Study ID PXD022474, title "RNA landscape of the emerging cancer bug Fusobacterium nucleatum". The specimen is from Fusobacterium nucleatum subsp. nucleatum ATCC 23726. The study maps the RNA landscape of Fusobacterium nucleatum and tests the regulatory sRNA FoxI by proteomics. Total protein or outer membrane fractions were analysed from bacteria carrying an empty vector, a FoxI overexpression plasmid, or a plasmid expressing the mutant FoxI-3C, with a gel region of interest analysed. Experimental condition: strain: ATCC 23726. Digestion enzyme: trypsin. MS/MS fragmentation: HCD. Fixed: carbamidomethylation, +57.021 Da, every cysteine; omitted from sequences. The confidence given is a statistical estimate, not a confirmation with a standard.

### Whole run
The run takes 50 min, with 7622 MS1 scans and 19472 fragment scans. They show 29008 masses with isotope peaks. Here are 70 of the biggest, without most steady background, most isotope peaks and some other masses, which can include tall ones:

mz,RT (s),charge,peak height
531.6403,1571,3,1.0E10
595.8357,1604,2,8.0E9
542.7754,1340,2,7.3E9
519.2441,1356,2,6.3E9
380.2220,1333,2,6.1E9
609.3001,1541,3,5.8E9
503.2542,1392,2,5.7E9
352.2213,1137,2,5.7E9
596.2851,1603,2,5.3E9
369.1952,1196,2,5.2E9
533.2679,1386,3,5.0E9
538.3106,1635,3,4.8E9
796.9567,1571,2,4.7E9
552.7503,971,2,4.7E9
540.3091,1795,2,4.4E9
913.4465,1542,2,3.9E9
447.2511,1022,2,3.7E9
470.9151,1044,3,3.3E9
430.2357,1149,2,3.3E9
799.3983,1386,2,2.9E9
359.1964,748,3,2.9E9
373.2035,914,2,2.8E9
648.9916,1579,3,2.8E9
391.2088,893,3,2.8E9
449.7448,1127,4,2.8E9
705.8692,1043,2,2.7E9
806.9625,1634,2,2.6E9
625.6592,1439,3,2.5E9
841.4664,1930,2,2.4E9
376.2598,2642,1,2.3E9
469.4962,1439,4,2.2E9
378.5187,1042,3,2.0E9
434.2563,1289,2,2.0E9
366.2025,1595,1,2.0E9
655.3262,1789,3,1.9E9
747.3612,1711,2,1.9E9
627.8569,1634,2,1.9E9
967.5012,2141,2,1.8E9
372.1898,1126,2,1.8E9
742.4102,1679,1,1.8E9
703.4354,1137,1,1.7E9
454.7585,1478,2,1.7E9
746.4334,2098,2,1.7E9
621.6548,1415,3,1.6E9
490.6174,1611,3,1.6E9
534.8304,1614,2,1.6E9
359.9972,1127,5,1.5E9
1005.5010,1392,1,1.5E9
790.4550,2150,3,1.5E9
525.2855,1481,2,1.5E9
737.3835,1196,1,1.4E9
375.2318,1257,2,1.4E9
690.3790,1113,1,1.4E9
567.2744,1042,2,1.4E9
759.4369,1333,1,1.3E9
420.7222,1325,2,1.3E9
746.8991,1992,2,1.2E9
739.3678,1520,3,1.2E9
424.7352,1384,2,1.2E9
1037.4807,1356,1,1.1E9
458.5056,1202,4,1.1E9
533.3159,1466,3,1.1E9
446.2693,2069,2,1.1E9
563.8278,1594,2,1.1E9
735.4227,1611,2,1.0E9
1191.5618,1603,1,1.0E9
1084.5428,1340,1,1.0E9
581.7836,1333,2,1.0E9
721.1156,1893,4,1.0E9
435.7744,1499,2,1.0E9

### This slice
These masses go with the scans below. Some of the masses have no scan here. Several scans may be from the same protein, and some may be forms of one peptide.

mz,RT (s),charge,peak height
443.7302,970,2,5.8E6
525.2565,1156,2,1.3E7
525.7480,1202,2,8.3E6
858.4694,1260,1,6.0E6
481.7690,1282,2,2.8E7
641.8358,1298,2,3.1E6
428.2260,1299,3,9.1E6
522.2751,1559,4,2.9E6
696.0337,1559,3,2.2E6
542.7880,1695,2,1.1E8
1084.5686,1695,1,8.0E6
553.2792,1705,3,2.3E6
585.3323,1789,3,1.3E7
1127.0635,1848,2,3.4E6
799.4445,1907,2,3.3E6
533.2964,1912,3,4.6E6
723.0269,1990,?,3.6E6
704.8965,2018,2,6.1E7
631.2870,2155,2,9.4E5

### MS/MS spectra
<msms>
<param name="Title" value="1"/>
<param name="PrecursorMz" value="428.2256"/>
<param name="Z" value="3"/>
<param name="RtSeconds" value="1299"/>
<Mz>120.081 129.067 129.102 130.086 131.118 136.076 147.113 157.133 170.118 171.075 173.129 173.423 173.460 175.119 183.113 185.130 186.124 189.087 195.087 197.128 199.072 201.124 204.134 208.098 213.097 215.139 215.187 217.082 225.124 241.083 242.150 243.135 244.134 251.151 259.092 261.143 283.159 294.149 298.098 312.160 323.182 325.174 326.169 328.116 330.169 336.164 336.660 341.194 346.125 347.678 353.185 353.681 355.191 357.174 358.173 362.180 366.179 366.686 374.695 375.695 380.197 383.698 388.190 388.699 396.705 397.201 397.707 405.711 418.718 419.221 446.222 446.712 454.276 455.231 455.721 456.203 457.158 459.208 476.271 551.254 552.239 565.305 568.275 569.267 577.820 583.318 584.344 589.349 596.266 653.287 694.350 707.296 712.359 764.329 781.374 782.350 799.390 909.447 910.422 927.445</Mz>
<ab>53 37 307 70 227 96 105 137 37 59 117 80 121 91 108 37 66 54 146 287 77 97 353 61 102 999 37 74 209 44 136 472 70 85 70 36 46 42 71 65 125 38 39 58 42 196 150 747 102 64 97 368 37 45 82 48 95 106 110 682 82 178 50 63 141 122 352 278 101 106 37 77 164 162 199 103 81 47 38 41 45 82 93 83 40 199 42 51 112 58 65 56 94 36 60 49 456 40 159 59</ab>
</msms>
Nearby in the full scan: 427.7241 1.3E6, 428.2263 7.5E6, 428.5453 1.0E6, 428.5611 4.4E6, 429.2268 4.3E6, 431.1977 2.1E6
Fragment annotation:
129.102 y1-H2O
130.086 y1-NH3
147.113 y1
186.124 y2-H2O
204.134 y2
215.139 a2
225.124 b2-H2O
243.135 b2
283.159 y5-H2O++
323.182 y3-H2O
341.194 y3
346.125 internal SEE
347.678 y6-H2O++
454.276 y4
455.231 y8-H2O++
455.721 y8-NH3++
459.208 internal SEEI
565.305 y5-H2O
583.318 y5
694.350 y6-H2O
712.359 y6
781.374 y7-H2O
799.390 y7
909.447 y8-H2O
910.422 y8-NH3
927.445 y8
Hits: {"LELQSEEIHGK": "99%"}

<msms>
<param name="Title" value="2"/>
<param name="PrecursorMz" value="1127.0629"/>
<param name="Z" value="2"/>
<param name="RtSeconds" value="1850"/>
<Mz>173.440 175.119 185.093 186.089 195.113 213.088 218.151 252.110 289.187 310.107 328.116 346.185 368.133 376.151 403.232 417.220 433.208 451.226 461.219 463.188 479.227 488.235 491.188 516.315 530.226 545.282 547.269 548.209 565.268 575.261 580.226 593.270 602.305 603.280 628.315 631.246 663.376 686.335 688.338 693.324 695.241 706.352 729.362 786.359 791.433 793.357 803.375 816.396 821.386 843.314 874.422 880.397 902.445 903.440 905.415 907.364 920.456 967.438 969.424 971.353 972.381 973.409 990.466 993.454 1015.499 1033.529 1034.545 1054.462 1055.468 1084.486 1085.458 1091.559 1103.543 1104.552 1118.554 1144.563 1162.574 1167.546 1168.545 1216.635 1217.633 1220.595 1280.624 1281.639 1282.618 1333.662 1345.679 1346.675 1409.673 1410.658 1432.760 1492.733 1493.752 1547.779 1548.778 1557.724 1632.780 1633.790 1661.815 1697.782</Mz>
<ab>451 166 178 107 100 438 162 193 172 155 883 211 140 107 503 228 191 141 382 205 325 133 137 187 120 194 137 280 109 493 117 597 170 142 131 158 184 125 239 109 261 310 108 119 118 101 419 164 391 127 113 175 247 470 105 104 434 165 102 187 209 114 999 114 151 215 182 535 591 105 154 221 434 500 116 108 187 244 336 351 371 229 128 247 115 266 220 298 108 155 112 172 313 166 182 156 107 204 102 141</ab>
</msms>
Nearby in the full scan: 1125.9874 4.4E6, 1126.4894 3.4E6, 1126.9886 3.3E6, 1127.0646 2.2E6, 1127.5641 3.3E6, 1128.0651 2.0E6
Fragment annotation: no assignments
Hits: unidentified

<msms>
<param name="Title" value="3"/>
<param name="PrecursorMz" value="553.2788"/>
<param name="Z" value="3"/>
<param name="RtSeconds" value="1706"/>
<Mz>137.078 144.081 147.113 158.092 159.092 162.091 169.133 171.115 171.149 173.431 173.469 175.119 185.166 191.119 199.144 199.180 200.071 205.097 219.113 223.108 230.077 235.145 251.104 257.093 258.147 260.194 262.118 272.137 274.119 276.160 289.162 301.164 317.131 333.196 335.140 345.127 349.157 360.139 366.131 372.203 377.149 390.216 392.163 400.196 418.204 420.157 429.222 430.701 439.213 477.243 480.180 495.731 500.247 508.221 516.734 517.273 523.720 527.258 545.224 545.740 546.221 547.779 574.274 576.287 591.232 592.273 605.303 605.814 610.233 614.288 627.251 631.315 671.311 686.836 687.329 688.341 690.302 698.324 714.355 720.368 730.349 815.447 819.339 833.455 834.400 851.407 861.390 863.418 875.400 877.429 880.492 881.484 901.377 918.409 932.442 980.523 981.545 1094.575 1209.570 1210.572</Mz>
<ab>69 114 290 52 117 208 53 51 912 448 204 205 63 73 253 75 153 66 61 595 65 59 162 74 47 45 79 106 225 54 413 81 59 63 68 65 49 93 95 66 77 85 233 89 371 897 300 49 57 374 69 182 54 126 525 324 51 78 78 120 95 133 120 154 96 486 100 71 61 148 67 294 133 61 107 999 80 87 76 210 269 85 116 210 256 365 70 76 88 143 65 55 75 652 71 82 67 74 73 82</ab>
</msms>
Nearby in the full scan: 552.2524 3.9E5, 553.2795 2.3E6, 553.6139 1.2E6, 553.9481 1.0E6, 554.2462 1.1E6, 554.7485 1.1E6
Fragment annotation:
147.113 y1
159.092 Imm-W
171.149 a2
199.144 b2
333.196 y2
366.131 internal SYD
372.203 y3-H2O
377.149 internal DNF
390.216 y3
477.243 y4
547.779 y9++
592.273 y5
605.303 y10++
686.836 y11++
720.368 y6
730.349 y12++
815.447 y7-H2O
833.455 y7
980.523 y8
1094.575 y9
1209.570 y10
1210.572 y10 isotope
Hits: {"VVSYDNFIKN(deam)SGWK": "99%"}

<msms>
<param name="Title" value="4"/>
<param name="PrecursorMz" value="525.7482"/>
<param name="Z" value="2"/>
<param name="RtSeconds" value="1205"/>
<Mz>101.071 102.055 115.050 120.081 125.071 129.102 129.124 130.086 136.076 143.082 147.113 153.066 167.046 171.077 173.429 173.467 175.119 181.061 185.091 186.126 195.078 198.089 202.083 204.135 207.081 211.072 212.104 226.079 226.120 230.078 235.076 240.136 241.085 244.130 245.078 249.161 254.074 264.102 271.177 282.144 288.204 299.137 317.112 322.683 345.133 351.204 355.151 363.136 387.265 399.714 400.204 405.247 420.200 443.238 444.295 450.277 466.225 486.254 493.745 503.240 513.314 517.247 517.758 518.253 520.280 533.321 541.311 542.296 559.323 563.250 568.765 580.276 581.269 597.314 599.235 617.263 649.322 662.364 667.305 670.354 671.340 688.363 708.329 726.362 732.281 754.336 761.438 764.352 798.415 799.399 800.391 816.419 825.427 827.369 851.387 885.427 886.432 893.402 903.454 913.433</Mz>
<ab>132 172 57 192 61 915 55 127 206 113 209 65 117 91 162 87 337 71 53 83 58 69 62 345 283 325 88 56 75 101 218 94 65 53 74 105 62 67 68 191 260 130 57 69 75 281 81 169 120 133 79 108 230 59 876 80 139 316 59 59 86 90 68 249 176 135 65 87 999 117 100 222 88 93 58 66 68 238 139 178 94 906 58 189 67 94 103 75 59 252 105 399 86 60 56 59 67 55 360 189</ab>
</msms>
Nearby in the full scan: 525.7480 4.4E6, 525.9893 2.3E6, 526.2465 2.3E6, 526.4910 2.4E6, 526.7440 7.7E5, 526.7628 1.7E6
Fragment annotation:
101.071 Imm-Q
102.055 Imm-E
171.077 b2-CH4SO
175.119 y1
207.081 a2
235.076 b2
271.177 y2-NH3
288.204 y2
299.137 b3-CH4SO
363.136 b3
399.714 y7-H2O++
400.204 y7-NH3++
444.295 y4
542.296 y5-NH3
559.323 y5
670.354 y6-H2O
671.340 y6-NH3
688.363 y6
798.415 y7-H2O
799.399 y7-NH3
816.419 y7
886.432 y8-NH3
903.454 y8
Hits: {"M(ox)SQEN(deam)GVLR": "99%"}

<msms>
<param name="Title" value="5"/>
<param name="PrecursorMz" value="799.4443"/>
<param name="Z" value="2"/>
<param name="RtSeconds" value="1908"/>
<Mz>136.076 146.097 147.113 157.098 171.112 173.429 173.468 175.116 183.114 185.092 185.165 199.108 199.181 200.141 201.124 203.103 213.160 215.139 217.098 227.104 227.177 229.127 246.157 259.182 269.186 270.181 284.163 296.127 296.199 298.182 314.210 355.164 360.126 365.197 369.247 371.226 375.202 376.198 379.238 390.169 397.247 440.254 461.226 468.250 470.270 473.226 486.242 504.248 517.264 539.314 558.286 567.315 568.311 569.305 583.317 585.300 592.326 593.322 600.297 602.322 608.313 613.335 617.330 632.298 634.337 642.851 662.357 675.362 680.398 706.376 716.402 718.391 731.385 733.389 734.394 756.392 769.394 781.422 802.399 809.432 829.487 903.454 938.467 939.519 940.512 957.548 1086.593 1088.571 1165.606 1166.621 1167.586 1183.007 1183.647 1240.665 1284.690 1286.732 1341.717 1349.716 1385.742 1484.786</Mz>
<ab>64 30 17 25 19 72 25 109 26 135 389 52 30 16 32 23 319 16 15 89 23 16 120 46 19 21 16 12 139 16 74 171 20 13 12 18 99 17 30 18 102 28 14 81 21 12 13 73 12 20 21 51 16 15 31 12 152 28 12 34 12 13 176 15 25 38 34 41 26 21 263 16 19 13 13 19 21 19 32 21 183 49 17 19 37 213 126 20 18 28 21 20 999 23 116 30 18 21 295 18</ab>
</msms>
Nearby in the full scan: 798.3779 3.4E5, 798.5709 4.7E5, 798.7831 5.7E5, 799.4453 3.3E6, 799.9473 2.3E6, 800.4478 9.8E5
Fragment annotation:
183.114 internal VT-H2O
185.092 internal TT-H2O
185.165 a2
199.108 internal TP
201.124 internal VT
203.103 internal TT
213.160 b2
227.104 internal PE
246.157 y2
296.199 b3-H2O
314.210 b3
355.164 internal PEQ
375.202 y3
397.247 b4-H2O
468.250 internal PEQI
470.270 y8-H2O++
486.242 y4-H2O
504.248 y4
567.315 internal PEQIV
583.317 y10-H2O++
592.326 y10++
600.297 y5-NH3
617.330 y5
634.337 y11-NH3++
642.851 y11++
716.402 y6
734.394 y13-NH3++
829.487 y7
939.519 y8-H2O
940.512 y8-NH3
957.548 y8
1086.593 y9
1166.621 y10-NH3
1183.647 y10
1284.690 y11
1385.742 y12
1484.786 y13
Hits: {"IVTTPEQIVLEEAR": "99%"}

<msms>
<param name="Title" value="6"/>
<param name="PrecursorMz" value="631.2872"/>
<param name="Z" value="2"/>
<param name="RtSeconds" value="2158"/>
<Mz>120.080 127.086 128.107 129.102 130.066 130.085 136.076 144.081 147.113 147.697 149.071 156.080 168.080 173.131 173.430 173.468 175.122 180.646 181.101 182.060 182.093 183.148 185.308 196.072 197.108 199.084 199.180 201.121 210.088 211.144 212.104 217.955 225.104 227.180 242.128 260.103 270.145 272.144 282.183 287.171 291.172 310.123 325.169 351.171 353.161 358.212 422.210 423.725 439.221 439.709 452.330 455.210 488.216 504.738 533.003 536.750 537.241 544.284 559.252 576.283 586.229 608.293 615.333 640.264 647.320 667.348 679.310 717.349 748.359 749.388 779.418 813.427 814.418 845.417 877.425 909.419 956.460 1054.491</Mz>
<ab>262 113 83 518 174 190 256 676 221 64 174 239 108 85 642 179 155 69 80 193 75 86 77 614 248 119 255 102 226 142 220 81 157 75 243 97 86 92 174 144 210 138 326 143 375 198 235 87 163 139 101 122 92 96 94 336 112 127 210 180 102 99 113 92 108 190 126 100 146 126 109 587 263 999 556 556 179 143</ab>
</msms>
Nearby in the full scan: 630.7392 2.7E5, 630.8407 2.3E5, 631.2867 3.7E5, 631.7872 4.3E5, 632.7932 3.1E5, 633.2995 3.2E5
Fragment annotation: no assignments
Hits: unknown

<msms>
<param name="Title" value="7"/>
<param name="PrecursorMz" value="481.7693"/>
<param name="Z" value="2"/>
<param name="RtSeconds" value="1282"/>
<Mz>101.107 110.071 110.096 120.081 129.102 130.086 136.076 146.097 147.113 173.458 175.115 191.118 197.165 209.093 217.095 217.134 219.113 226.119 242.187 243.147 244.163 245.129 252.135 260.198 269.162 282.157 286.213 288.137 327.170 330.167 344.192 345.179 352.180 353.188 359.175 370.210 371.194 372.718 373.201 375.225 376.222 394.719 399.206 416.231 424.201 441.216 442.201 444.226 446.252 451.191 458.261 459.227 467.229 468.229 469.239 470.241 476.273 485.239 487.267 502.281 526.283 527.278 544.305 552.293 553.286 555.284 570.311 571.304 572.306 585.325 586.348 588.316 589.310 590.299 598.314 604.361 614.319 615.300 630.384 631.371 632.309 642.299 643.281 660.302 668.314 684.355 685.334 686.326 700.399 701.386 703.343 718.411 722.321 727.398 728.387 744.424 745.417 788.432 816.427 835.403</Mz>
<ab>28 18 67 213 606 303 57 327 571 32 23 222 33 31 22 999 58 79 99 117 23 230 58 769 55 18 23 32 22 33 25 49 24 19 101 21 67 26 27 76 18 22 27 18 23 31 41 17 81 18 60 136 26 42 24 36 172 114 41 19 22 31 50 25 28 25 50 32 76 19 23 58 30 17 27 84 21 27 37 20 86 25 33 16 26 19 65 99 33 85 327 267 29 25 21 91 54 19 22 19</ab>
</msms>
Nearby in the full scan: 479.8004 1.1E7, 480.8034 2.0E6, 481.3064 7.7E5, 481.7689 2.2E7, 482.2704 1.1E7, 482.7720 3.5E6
Fragment annotation:
101.107 a1
129.102 y1-H2O
130.086 y1-NH3
147.113 y1
242.187 y2-H2O
260.198 y2
327.170 b3-H2O
330.167 internal ESL
344.192 y6-H2O++
345.179 b3
352.180 b6++
359.175 internal LMN
458.261 b4
487.267 y4-H2O
589.310 b5
685.334 b6-H2O
686.326 b6-NH3
703.343 b6
788.432 a7
816.427 b7
Hits: {"KESLMNIK": "40%"}

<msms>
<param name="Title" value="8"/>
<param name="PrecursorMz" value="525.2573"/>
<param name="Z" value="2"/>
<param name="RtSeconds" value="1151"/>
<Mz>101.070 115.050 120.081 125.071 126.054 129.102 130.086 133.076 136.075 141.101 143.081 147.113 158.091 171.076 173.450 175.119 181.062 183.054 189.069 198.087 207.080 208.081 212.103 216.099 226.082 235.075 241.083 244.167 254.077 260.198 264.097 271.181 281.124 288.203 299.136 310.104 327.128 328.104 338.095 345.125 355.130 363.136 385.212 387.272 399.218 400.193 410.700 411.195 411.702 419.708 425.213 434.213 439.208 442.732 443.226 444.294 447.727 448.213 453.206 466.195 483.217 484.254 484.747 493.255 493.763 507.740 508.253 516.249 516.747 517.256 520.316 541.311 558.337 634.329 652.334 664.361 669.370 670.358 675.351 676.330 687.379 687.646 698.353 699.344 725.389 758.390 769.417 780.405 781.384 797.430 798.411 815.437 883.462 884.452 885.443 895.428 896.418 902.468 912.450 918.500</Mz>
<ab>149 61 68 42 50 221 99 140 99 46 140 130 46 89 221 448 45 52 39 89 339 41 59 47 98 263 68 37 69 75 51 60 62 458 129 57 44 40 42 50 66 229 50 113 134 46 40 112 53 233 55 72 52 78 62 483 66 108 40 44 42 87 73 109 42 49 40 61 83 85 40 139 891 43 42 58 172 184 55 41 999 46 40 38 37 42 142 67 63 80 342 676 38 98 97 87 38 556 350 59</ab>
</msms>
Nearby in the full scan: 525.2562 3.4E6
Compared with scan 4, this peptide measures about 0.98 Da lighter. The peaks in common include scan 4's b2, b3, y1, y2 and y4. Shifted by that mass: that scan's y5 to 558.337, y6 to 687.379, y7 to 815.437, y8 to 902.468.
Fragment annotation:
101.070 Imm-Q
158.091 y1-NH3
171.076 b2-CH4SO
175.119 y1
198.087 internal SQ-H2O
207.080 a2
216.099 internal SQ
235.075 b2
288.203 y2
299.136 b3-CH4SO
345.125 b3-H2O
363.136 b3
387.272 y3
399.218 y7-H2O++
442.732 y8-H2O++
443.226 y8-NH3++
444.294 y4
493.255 p-CH4SO++
516.249 p-H2O++
516.747 p-NH3++
541.311 y5-NH3
558.337 y5
669.370 y6-H2O
670.358 y6-NH3
687.379 y6
797.430 y7-H2O
798.411 y7-NH3
815.437 y7
884.452 y8-H2O
885.443 y8-NH3
902.468 y8
Hits: {"M(ox)SQENGVLR": "99%"}

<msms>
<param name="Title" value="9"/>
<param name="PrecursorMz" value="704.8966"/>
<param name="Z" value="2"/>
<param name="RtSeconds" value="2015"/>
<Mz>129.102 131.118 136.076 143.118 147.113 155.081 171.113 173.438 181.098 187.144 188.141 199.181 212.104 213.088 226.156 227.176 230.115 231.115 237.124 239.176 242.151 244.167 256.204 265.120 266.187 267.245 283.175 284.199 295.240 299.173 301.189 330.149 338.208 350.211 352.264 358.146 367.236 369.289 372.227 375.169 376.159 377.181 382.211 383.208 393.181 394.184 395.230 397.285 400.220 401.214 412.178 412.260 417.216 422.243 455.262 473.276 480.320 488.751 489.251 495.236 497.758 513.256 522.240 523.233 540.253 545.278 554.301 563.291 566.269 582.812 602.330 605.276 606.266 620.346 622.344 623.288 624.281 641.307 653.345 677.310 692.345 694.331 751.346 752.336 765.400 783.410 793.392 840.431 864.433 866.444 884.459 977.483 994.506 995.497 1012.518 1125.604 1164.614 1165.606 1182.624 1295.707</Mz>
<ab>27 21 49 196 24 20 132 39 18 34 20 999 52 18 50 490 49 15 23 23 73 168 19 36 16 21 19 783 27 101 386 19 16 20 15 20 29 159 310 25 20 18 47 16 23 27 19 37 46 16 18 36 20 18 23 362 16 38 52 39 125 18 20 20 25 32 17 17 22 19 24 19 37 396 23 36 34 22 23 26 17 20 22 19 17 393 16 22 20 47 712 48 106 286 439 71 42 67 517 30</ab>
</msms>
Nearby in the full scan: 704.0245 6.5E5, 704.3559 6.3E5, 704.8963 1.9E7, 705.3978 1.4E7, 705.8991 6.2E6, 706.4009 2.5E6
Fragment annotation:
129.102 y1-H2O
136.076 Imm-Y
143.118 internal LG-CO
147.113 y1
155.081 internal GP
171.113 internal LG
199.181 a2
212.104 internal QT-H2O
226.156 y2-H2O
227.176 b2
230.115 internal QT
237.124 internal TY-CO
242.151 internal LQ
244.167 y2
256.204 a3
265.120 internal TY
266.187 b3-H2O
284.199 b3
299.173 internal GLQ
301.189 y3
369.289 a4
372.227 y4
375.169 internal QTY-H2O
393.181 internal QTY
397.285 b4
400.220 internal GLQT
412.260 internal LGLQ
455.262 y5-H2O
473.276 y5
497.758 y9-H2O++
540.253 internal QTYF
554.301 y10-H2O++
582.812 y11-H2O++
602.330 y6-H2O
620.346 y6
765.400 y7-H2O
783.410 y7
866.444 y8-H2O
884.459 y8
994.506 y9-H2O
995.497 y9-NH3
1012.518 y9
1125.604 y10
1164.614 y11-H2O
1165.606 y11-NH3
1182.624 y11
1295.707 y12
Hits: {"LLGLQTYFTAGPK": "99%"}

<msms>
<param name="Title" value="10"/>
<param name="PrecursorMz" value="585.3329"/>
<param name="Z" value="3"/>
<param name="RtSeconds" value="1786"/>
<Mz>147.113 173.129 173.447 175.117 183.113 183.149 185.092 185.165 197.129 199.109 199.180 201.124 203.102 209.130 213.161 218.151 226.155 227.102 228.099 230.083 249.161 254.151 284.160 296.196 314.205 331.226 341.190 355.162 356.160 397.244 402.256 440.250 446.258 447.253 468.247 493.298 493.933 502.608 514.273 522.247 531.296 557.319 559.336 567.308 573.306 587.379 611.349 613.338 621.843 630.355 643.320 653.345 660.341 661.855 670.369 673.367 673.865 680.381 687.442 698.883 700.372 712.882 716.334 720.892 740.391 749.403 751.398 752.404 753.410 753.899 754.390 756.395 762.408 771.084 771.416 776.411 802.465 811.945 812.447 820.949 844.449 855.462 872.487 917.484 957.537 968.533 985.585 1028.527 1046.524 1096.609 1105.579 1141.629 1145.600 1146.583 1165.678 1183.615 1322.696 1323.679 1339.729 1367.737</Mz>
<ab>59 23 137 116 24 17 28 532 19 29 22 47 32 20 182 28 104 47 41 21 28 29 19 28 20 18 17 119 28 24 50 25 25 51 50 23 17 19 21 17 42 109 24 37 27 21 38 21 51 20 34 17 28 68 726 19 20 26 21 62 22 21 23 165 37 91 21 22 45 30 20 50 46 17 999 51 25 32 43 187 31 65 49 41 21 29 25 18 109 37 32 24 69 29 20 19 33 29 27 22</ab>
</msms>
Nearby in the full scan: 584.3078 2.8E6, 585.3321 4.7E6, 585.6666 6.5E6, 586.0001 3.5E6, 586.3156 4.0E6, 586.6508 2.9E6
Against scan 5, the neutral mass is about 156.10 Da heavier. The peaks in common include scan 5's b2 and b3. Shifted by that mass: scan 5's y2 to 402.256 (y3 here), y3 to 531.296 (y4 here), y4 to 660.341 (y5 here), y6 to 872.487 (y7 here), y7 to 985.585 (y8 here).
Fragment annotation:
173.129 internal VT-CO
175.117 y1
183.113 internal VT-H2O
185.092 internal TT-H2O
185.165 a2
199.109 internal TP
201.124 internal VT
203.102 internal TT
213.161 b2
227.102 internal PE
296.196 b3-H2O
314.205 b3
331.226 y2
355.162 internal PEQ
397.244 b4-H2O
402.256 y3
468.247 internal PEQI
493.298 y8++
514.273 y4-NH3
531.296 y4
557.319 y9++
567.308 internal PEQIV
613.338 y10-NH3++
621.843 y10++
643.320 y5-NH3
660.341 y5
661.855 y11-NH3++
670.369 y11++
720.892 y12++
751.398 b7-H2O
756.395 y6-NH3
762.408 y13-H2O++
771.416 y13++
811.945 y14-H2O++
812.447 y14-NH3++
820.949 y14++
855.462 y7-NH3
872.487 y7
968.533 y8-NH3
985.585 y8
1096.609 y9-NH3
1322.696 y11-NH3
1339.729 y11
Hits: {"IVTTPEQIVLEEARR": "99%"}

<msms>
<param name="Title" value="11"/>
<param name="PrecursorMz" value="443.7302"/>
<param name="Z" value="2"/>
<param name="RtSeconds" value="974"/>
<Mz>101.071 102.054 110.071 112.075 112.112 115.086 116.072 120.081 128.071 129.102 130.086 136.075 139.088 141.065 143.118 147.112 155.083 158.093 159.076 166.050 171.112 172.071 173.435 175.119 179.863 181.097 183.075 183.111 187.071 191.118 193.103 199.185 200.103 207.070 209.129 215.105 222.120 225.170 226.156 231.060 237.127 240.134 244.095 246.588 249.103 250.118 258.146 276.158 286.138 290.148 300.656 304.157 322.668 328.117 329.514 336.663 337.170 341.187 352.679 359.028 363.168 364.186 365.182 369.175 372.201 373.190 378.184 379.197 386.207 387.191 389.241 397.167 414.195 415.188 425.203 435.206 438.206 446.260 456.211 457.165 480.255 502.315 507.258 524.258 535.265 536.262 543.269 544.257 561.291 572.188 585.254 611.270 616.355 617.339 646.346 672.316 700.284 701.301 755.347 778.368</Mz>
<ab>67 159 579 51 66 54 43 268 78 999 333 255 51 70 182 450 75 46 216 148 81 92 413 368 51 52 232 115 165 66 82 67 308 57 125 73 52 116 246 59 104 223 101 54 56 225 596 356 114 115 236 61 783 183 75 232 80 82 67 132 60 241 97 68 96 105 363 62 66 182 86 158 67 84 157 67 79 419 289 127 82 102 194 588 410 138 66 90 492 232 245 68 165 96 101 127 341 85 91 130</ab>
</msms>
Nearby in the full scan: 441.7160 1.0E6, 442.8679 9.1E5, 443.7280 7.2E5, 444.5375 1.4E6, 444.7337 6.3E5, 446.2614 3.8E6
Fragment annotation:
101.071 Imm-Q
102.054 Imm-E
129.102 y1-H2O
130.086 y1-NH3
147.112 y1
222.120 b2-H2O
240.134 b2
258.146 y2-H2O
276.158 y2
341.187 a3
369.175 b3
389.241 y3
Hits: {"(pyro)-QKEEIEK": "45%"}

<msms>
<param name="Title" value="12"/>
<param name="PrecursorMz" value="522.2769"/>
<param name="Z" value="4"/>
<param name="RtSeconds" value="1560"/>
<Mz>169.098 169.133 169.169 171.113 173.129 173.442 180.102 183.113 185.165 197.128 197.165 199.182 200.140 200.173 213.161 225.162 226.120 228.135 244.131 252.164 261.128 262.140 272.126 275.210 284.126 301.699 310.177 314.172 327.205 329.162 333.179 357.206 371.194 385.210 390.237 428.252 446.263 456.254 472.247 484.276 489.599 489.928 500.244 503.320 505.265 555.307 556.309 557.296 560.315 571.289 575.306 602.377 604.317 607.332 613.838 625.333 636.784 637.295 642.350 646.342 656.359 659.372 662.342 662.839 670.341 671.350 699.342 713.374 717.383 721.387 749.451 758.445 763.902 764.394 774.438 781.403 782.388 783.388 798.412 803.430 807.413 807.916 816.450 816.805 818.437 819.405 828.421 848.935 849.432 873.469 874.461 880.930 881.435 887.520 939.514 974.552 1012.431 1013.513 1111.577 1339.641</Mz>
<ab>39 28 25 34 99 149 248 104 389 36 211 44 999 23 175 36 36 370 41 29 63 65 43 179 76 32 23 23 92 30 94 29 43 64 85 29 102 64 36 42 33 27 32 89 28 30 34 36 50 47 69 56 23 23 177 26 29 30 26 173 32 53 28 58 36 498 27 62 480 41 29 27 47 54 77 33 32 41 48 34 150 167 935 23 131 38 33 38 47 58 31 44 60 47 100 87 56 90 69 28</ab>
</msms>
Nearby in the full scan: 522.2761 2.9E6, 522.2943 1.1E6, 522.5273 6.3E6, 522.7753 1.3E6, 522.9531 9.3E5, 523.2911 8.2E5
Fragment annotation:
185.165 a2
213.161 b2
252.164 y4++
275.210 y2
301.699 y5++
390.237 y3
503.320 y4
556.309 y10++
560.315 b5
713.374 y13++
763.902 y14++
774.438 y7
783.388 b15-H2O++
798.412 y15-H2O++
807.413 y15++
807.916 y15++ isotope
848.935 b16++
849.432 b16++ isotope
880.930 y16++
881.435 y16++ isotope
887.520 y8
974.552 y9
Hits: {"VILM(ox)STDQAHSLGDVLDKK": "99%"}

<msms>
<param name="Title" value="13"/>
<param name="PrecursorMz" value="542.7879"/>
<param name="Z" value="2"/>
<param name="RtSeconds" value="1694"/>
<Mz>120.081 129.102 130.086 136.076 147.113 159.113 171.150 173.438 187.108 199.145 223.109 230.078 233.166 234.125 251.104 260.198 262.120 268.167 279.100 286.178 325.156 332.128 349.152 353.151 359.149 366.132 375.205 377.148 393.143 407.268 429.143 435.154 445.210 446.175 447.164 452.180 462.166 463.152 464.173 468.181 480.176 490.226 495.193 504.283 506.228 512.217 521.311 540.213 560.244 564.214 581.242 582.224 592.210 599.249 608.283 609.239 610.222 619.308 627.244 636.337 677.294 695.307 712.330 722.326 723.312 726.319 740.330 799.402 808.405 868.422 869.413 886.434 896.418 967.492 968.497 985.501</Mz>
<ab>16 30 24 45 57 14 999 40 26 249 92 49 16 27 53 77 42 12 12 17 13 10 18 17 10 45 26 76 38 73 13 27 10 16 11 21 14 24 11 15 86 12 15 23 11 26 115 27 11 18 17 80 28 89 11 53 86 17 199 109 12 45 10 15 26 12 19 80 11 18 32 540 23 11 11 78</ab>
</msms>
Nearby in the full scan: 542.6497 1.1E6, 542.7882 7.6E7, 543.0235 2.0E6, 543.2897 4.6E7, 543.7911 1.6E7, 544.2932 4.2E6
Compared with scan 3, this peptide measures about 573.25 Da lighter. Shared peaks include scan 3's b2 and y1. Moved by the same mass: that scan's y7 to 260.198 (y2 here), y8 to 407.268 (y3 here), y9 to 521.311 (y4 here).
Fragment annotation:
120.081 Imm-F
129.102 y1-H2O
130.086 y1-NH3
136.076 Imm-Y
147.113 y1
159.113 internal VS-CO
171.150 a2
187.108 internal VS
199.145 b2
223.109 internal SY-CO
230.078 internal DN
234.125 internal NF-CO
251.104 internal SY
260.198 y2
262.120 internal NF
268.167 b3-H2O
279.100 internal YD
286.178 b3
366.132 internal SYD
375.205 internal NFI
377.148 internal DNF
393.143 internal YDN
407.268 y3
480.176 internal SYDN
504.283 y4-NH3
521.311 y4
540.213 internal YDNF
619.308 y5-NH3
636.337 y5
799.402 y6
868.422 y7-H2O
869.413 y7-NH3
886.434 y7
967.492 y8-H2O
968.497 y8-H2O isotope
985.501 y8
Hits: {"VVSYDNFIK": "99%"}

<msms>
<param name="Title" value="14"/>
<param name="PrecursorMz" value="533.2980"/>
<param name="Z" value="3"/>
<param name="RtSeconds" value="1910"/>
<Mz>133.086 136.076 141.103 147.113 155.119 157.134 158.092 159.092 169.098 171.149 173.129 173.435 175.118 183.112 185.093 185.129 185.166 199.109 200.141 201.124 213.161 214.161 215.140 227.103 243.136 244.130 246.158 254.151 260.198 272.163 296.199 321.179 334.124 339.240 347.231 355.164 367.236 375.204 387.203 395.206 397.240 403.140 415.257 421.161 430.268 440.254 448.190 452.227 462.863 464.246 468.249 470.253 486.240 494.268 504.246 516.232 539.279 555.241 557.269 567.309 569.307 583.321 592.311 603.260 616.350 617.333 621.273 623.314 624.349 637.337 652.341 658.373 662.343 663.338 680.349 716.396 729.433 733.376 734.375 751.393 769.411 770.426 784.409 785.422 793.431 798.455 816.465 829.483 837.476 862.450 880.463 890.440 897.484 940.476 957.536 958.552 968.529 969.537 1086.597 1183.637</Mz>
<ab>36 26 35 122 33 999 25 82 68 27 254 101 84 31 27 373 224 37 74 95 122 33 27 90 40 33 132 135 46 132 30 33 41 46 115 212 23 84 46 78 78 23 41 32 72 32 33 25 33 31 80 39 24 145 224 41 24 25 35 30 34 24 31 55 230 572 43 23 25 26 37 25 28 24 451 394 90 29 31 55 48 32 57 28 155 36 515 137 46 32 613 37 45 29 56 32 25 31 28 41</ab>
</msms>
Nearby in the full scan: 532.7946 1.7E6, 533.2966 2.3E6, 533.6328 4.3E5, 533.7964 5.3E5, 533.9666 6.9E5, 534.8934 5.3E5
The same neutral mass as scan 5, in a different charge state and at about the same time. The peaks in common include scan 5's y4, y5, y6, y7, y8, y9, y10 and y10++.
Fragment annotation:
158.092 y1-NH3
175.118 y1
185.166 a2
213.161 b2
246.158 y2
296.199 b3-H2O
355.164 internal PEQ
375.204 y3
397.240 b4-H2O
415.257 b4
468.249 internal PEQI
504.246 y4
583.321 y10-H2O++
592.311 y10++
617.333 y5
716.396 y6
751.393 b7-H2O
769.411 b7
829.483 y7
957.536 y8
1086.597 y9
1183.637 y10
Hits: {"IVTTPEQIVLEEAR": "99%"}
Likely co-fragmented peptide: ALSLWM(ox)SIK [z=2] - y1 147.113, b2 185.129, y2 260.198, b3 272.163, y3 347.231, y4 494.268, y5 680.349, y6 793.431, y7 880.463

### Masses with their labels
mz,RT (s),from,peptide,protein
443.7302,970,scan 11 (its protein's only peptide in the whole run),(pyro)-QKEEIEK (only a guess),"Site-specific integrase (A0A323U0Z6), if the peptide is right (rests on one peptide)"
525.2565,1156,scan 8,M(ox)SQENGVLR,ychF
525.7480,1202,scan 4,M(ox)SQEN(deam)GVLR,ychF
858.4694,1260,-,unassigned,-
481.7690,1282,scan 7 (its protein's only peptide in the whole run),KESLMNIK (only a guess),"sppA, if the peptide is right (rests on one peptide)"
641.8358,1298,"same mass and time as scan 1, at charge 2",LELQSEEIHGK,arsA
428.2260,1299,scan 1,LELQSEEIHGK,arsA
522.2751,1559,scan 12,VILM(ox)STDQAHSLGDVLDKK,arsA
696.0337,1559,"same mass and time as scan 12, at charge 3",VILM(ox)STDQAHSLGDVLDKK,arsA
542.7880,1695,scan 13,VVSYDNFIK,ychF
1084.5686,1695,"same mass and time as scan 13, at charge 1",VVSYDNFIK,ychF
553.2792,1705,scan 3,VVSYDNFIKN(deam)SGWK,ychF
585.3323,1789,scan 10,IVTTPEQIVLEEARR,arsA
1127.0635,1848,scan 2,unassigned,-
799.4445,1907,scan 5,IVTTPEQIVLEEAR,arsA
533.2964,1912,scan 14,IVTTPEQIVLEEAR,arsA
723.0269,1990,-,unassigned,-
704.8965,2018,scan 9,LLGLQTYFTAGPK,ychF
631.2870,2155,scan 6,unassigned,-

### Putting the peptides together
- Scans 1, 5, 10, 12 and 14: 4 peptides of arsenite-transporting ATPase (arsA, D5REL5). These scans cover residues 32-50, 211-225 and 281-291 of its 388 residues.
- Scans 3, 4, 8, 9 and 13: 4 peptides of Ribosome-binding ATPase YchF (ychF, D5RB30). These scans cover residues 277-289 and 322-344 of its 364 residues.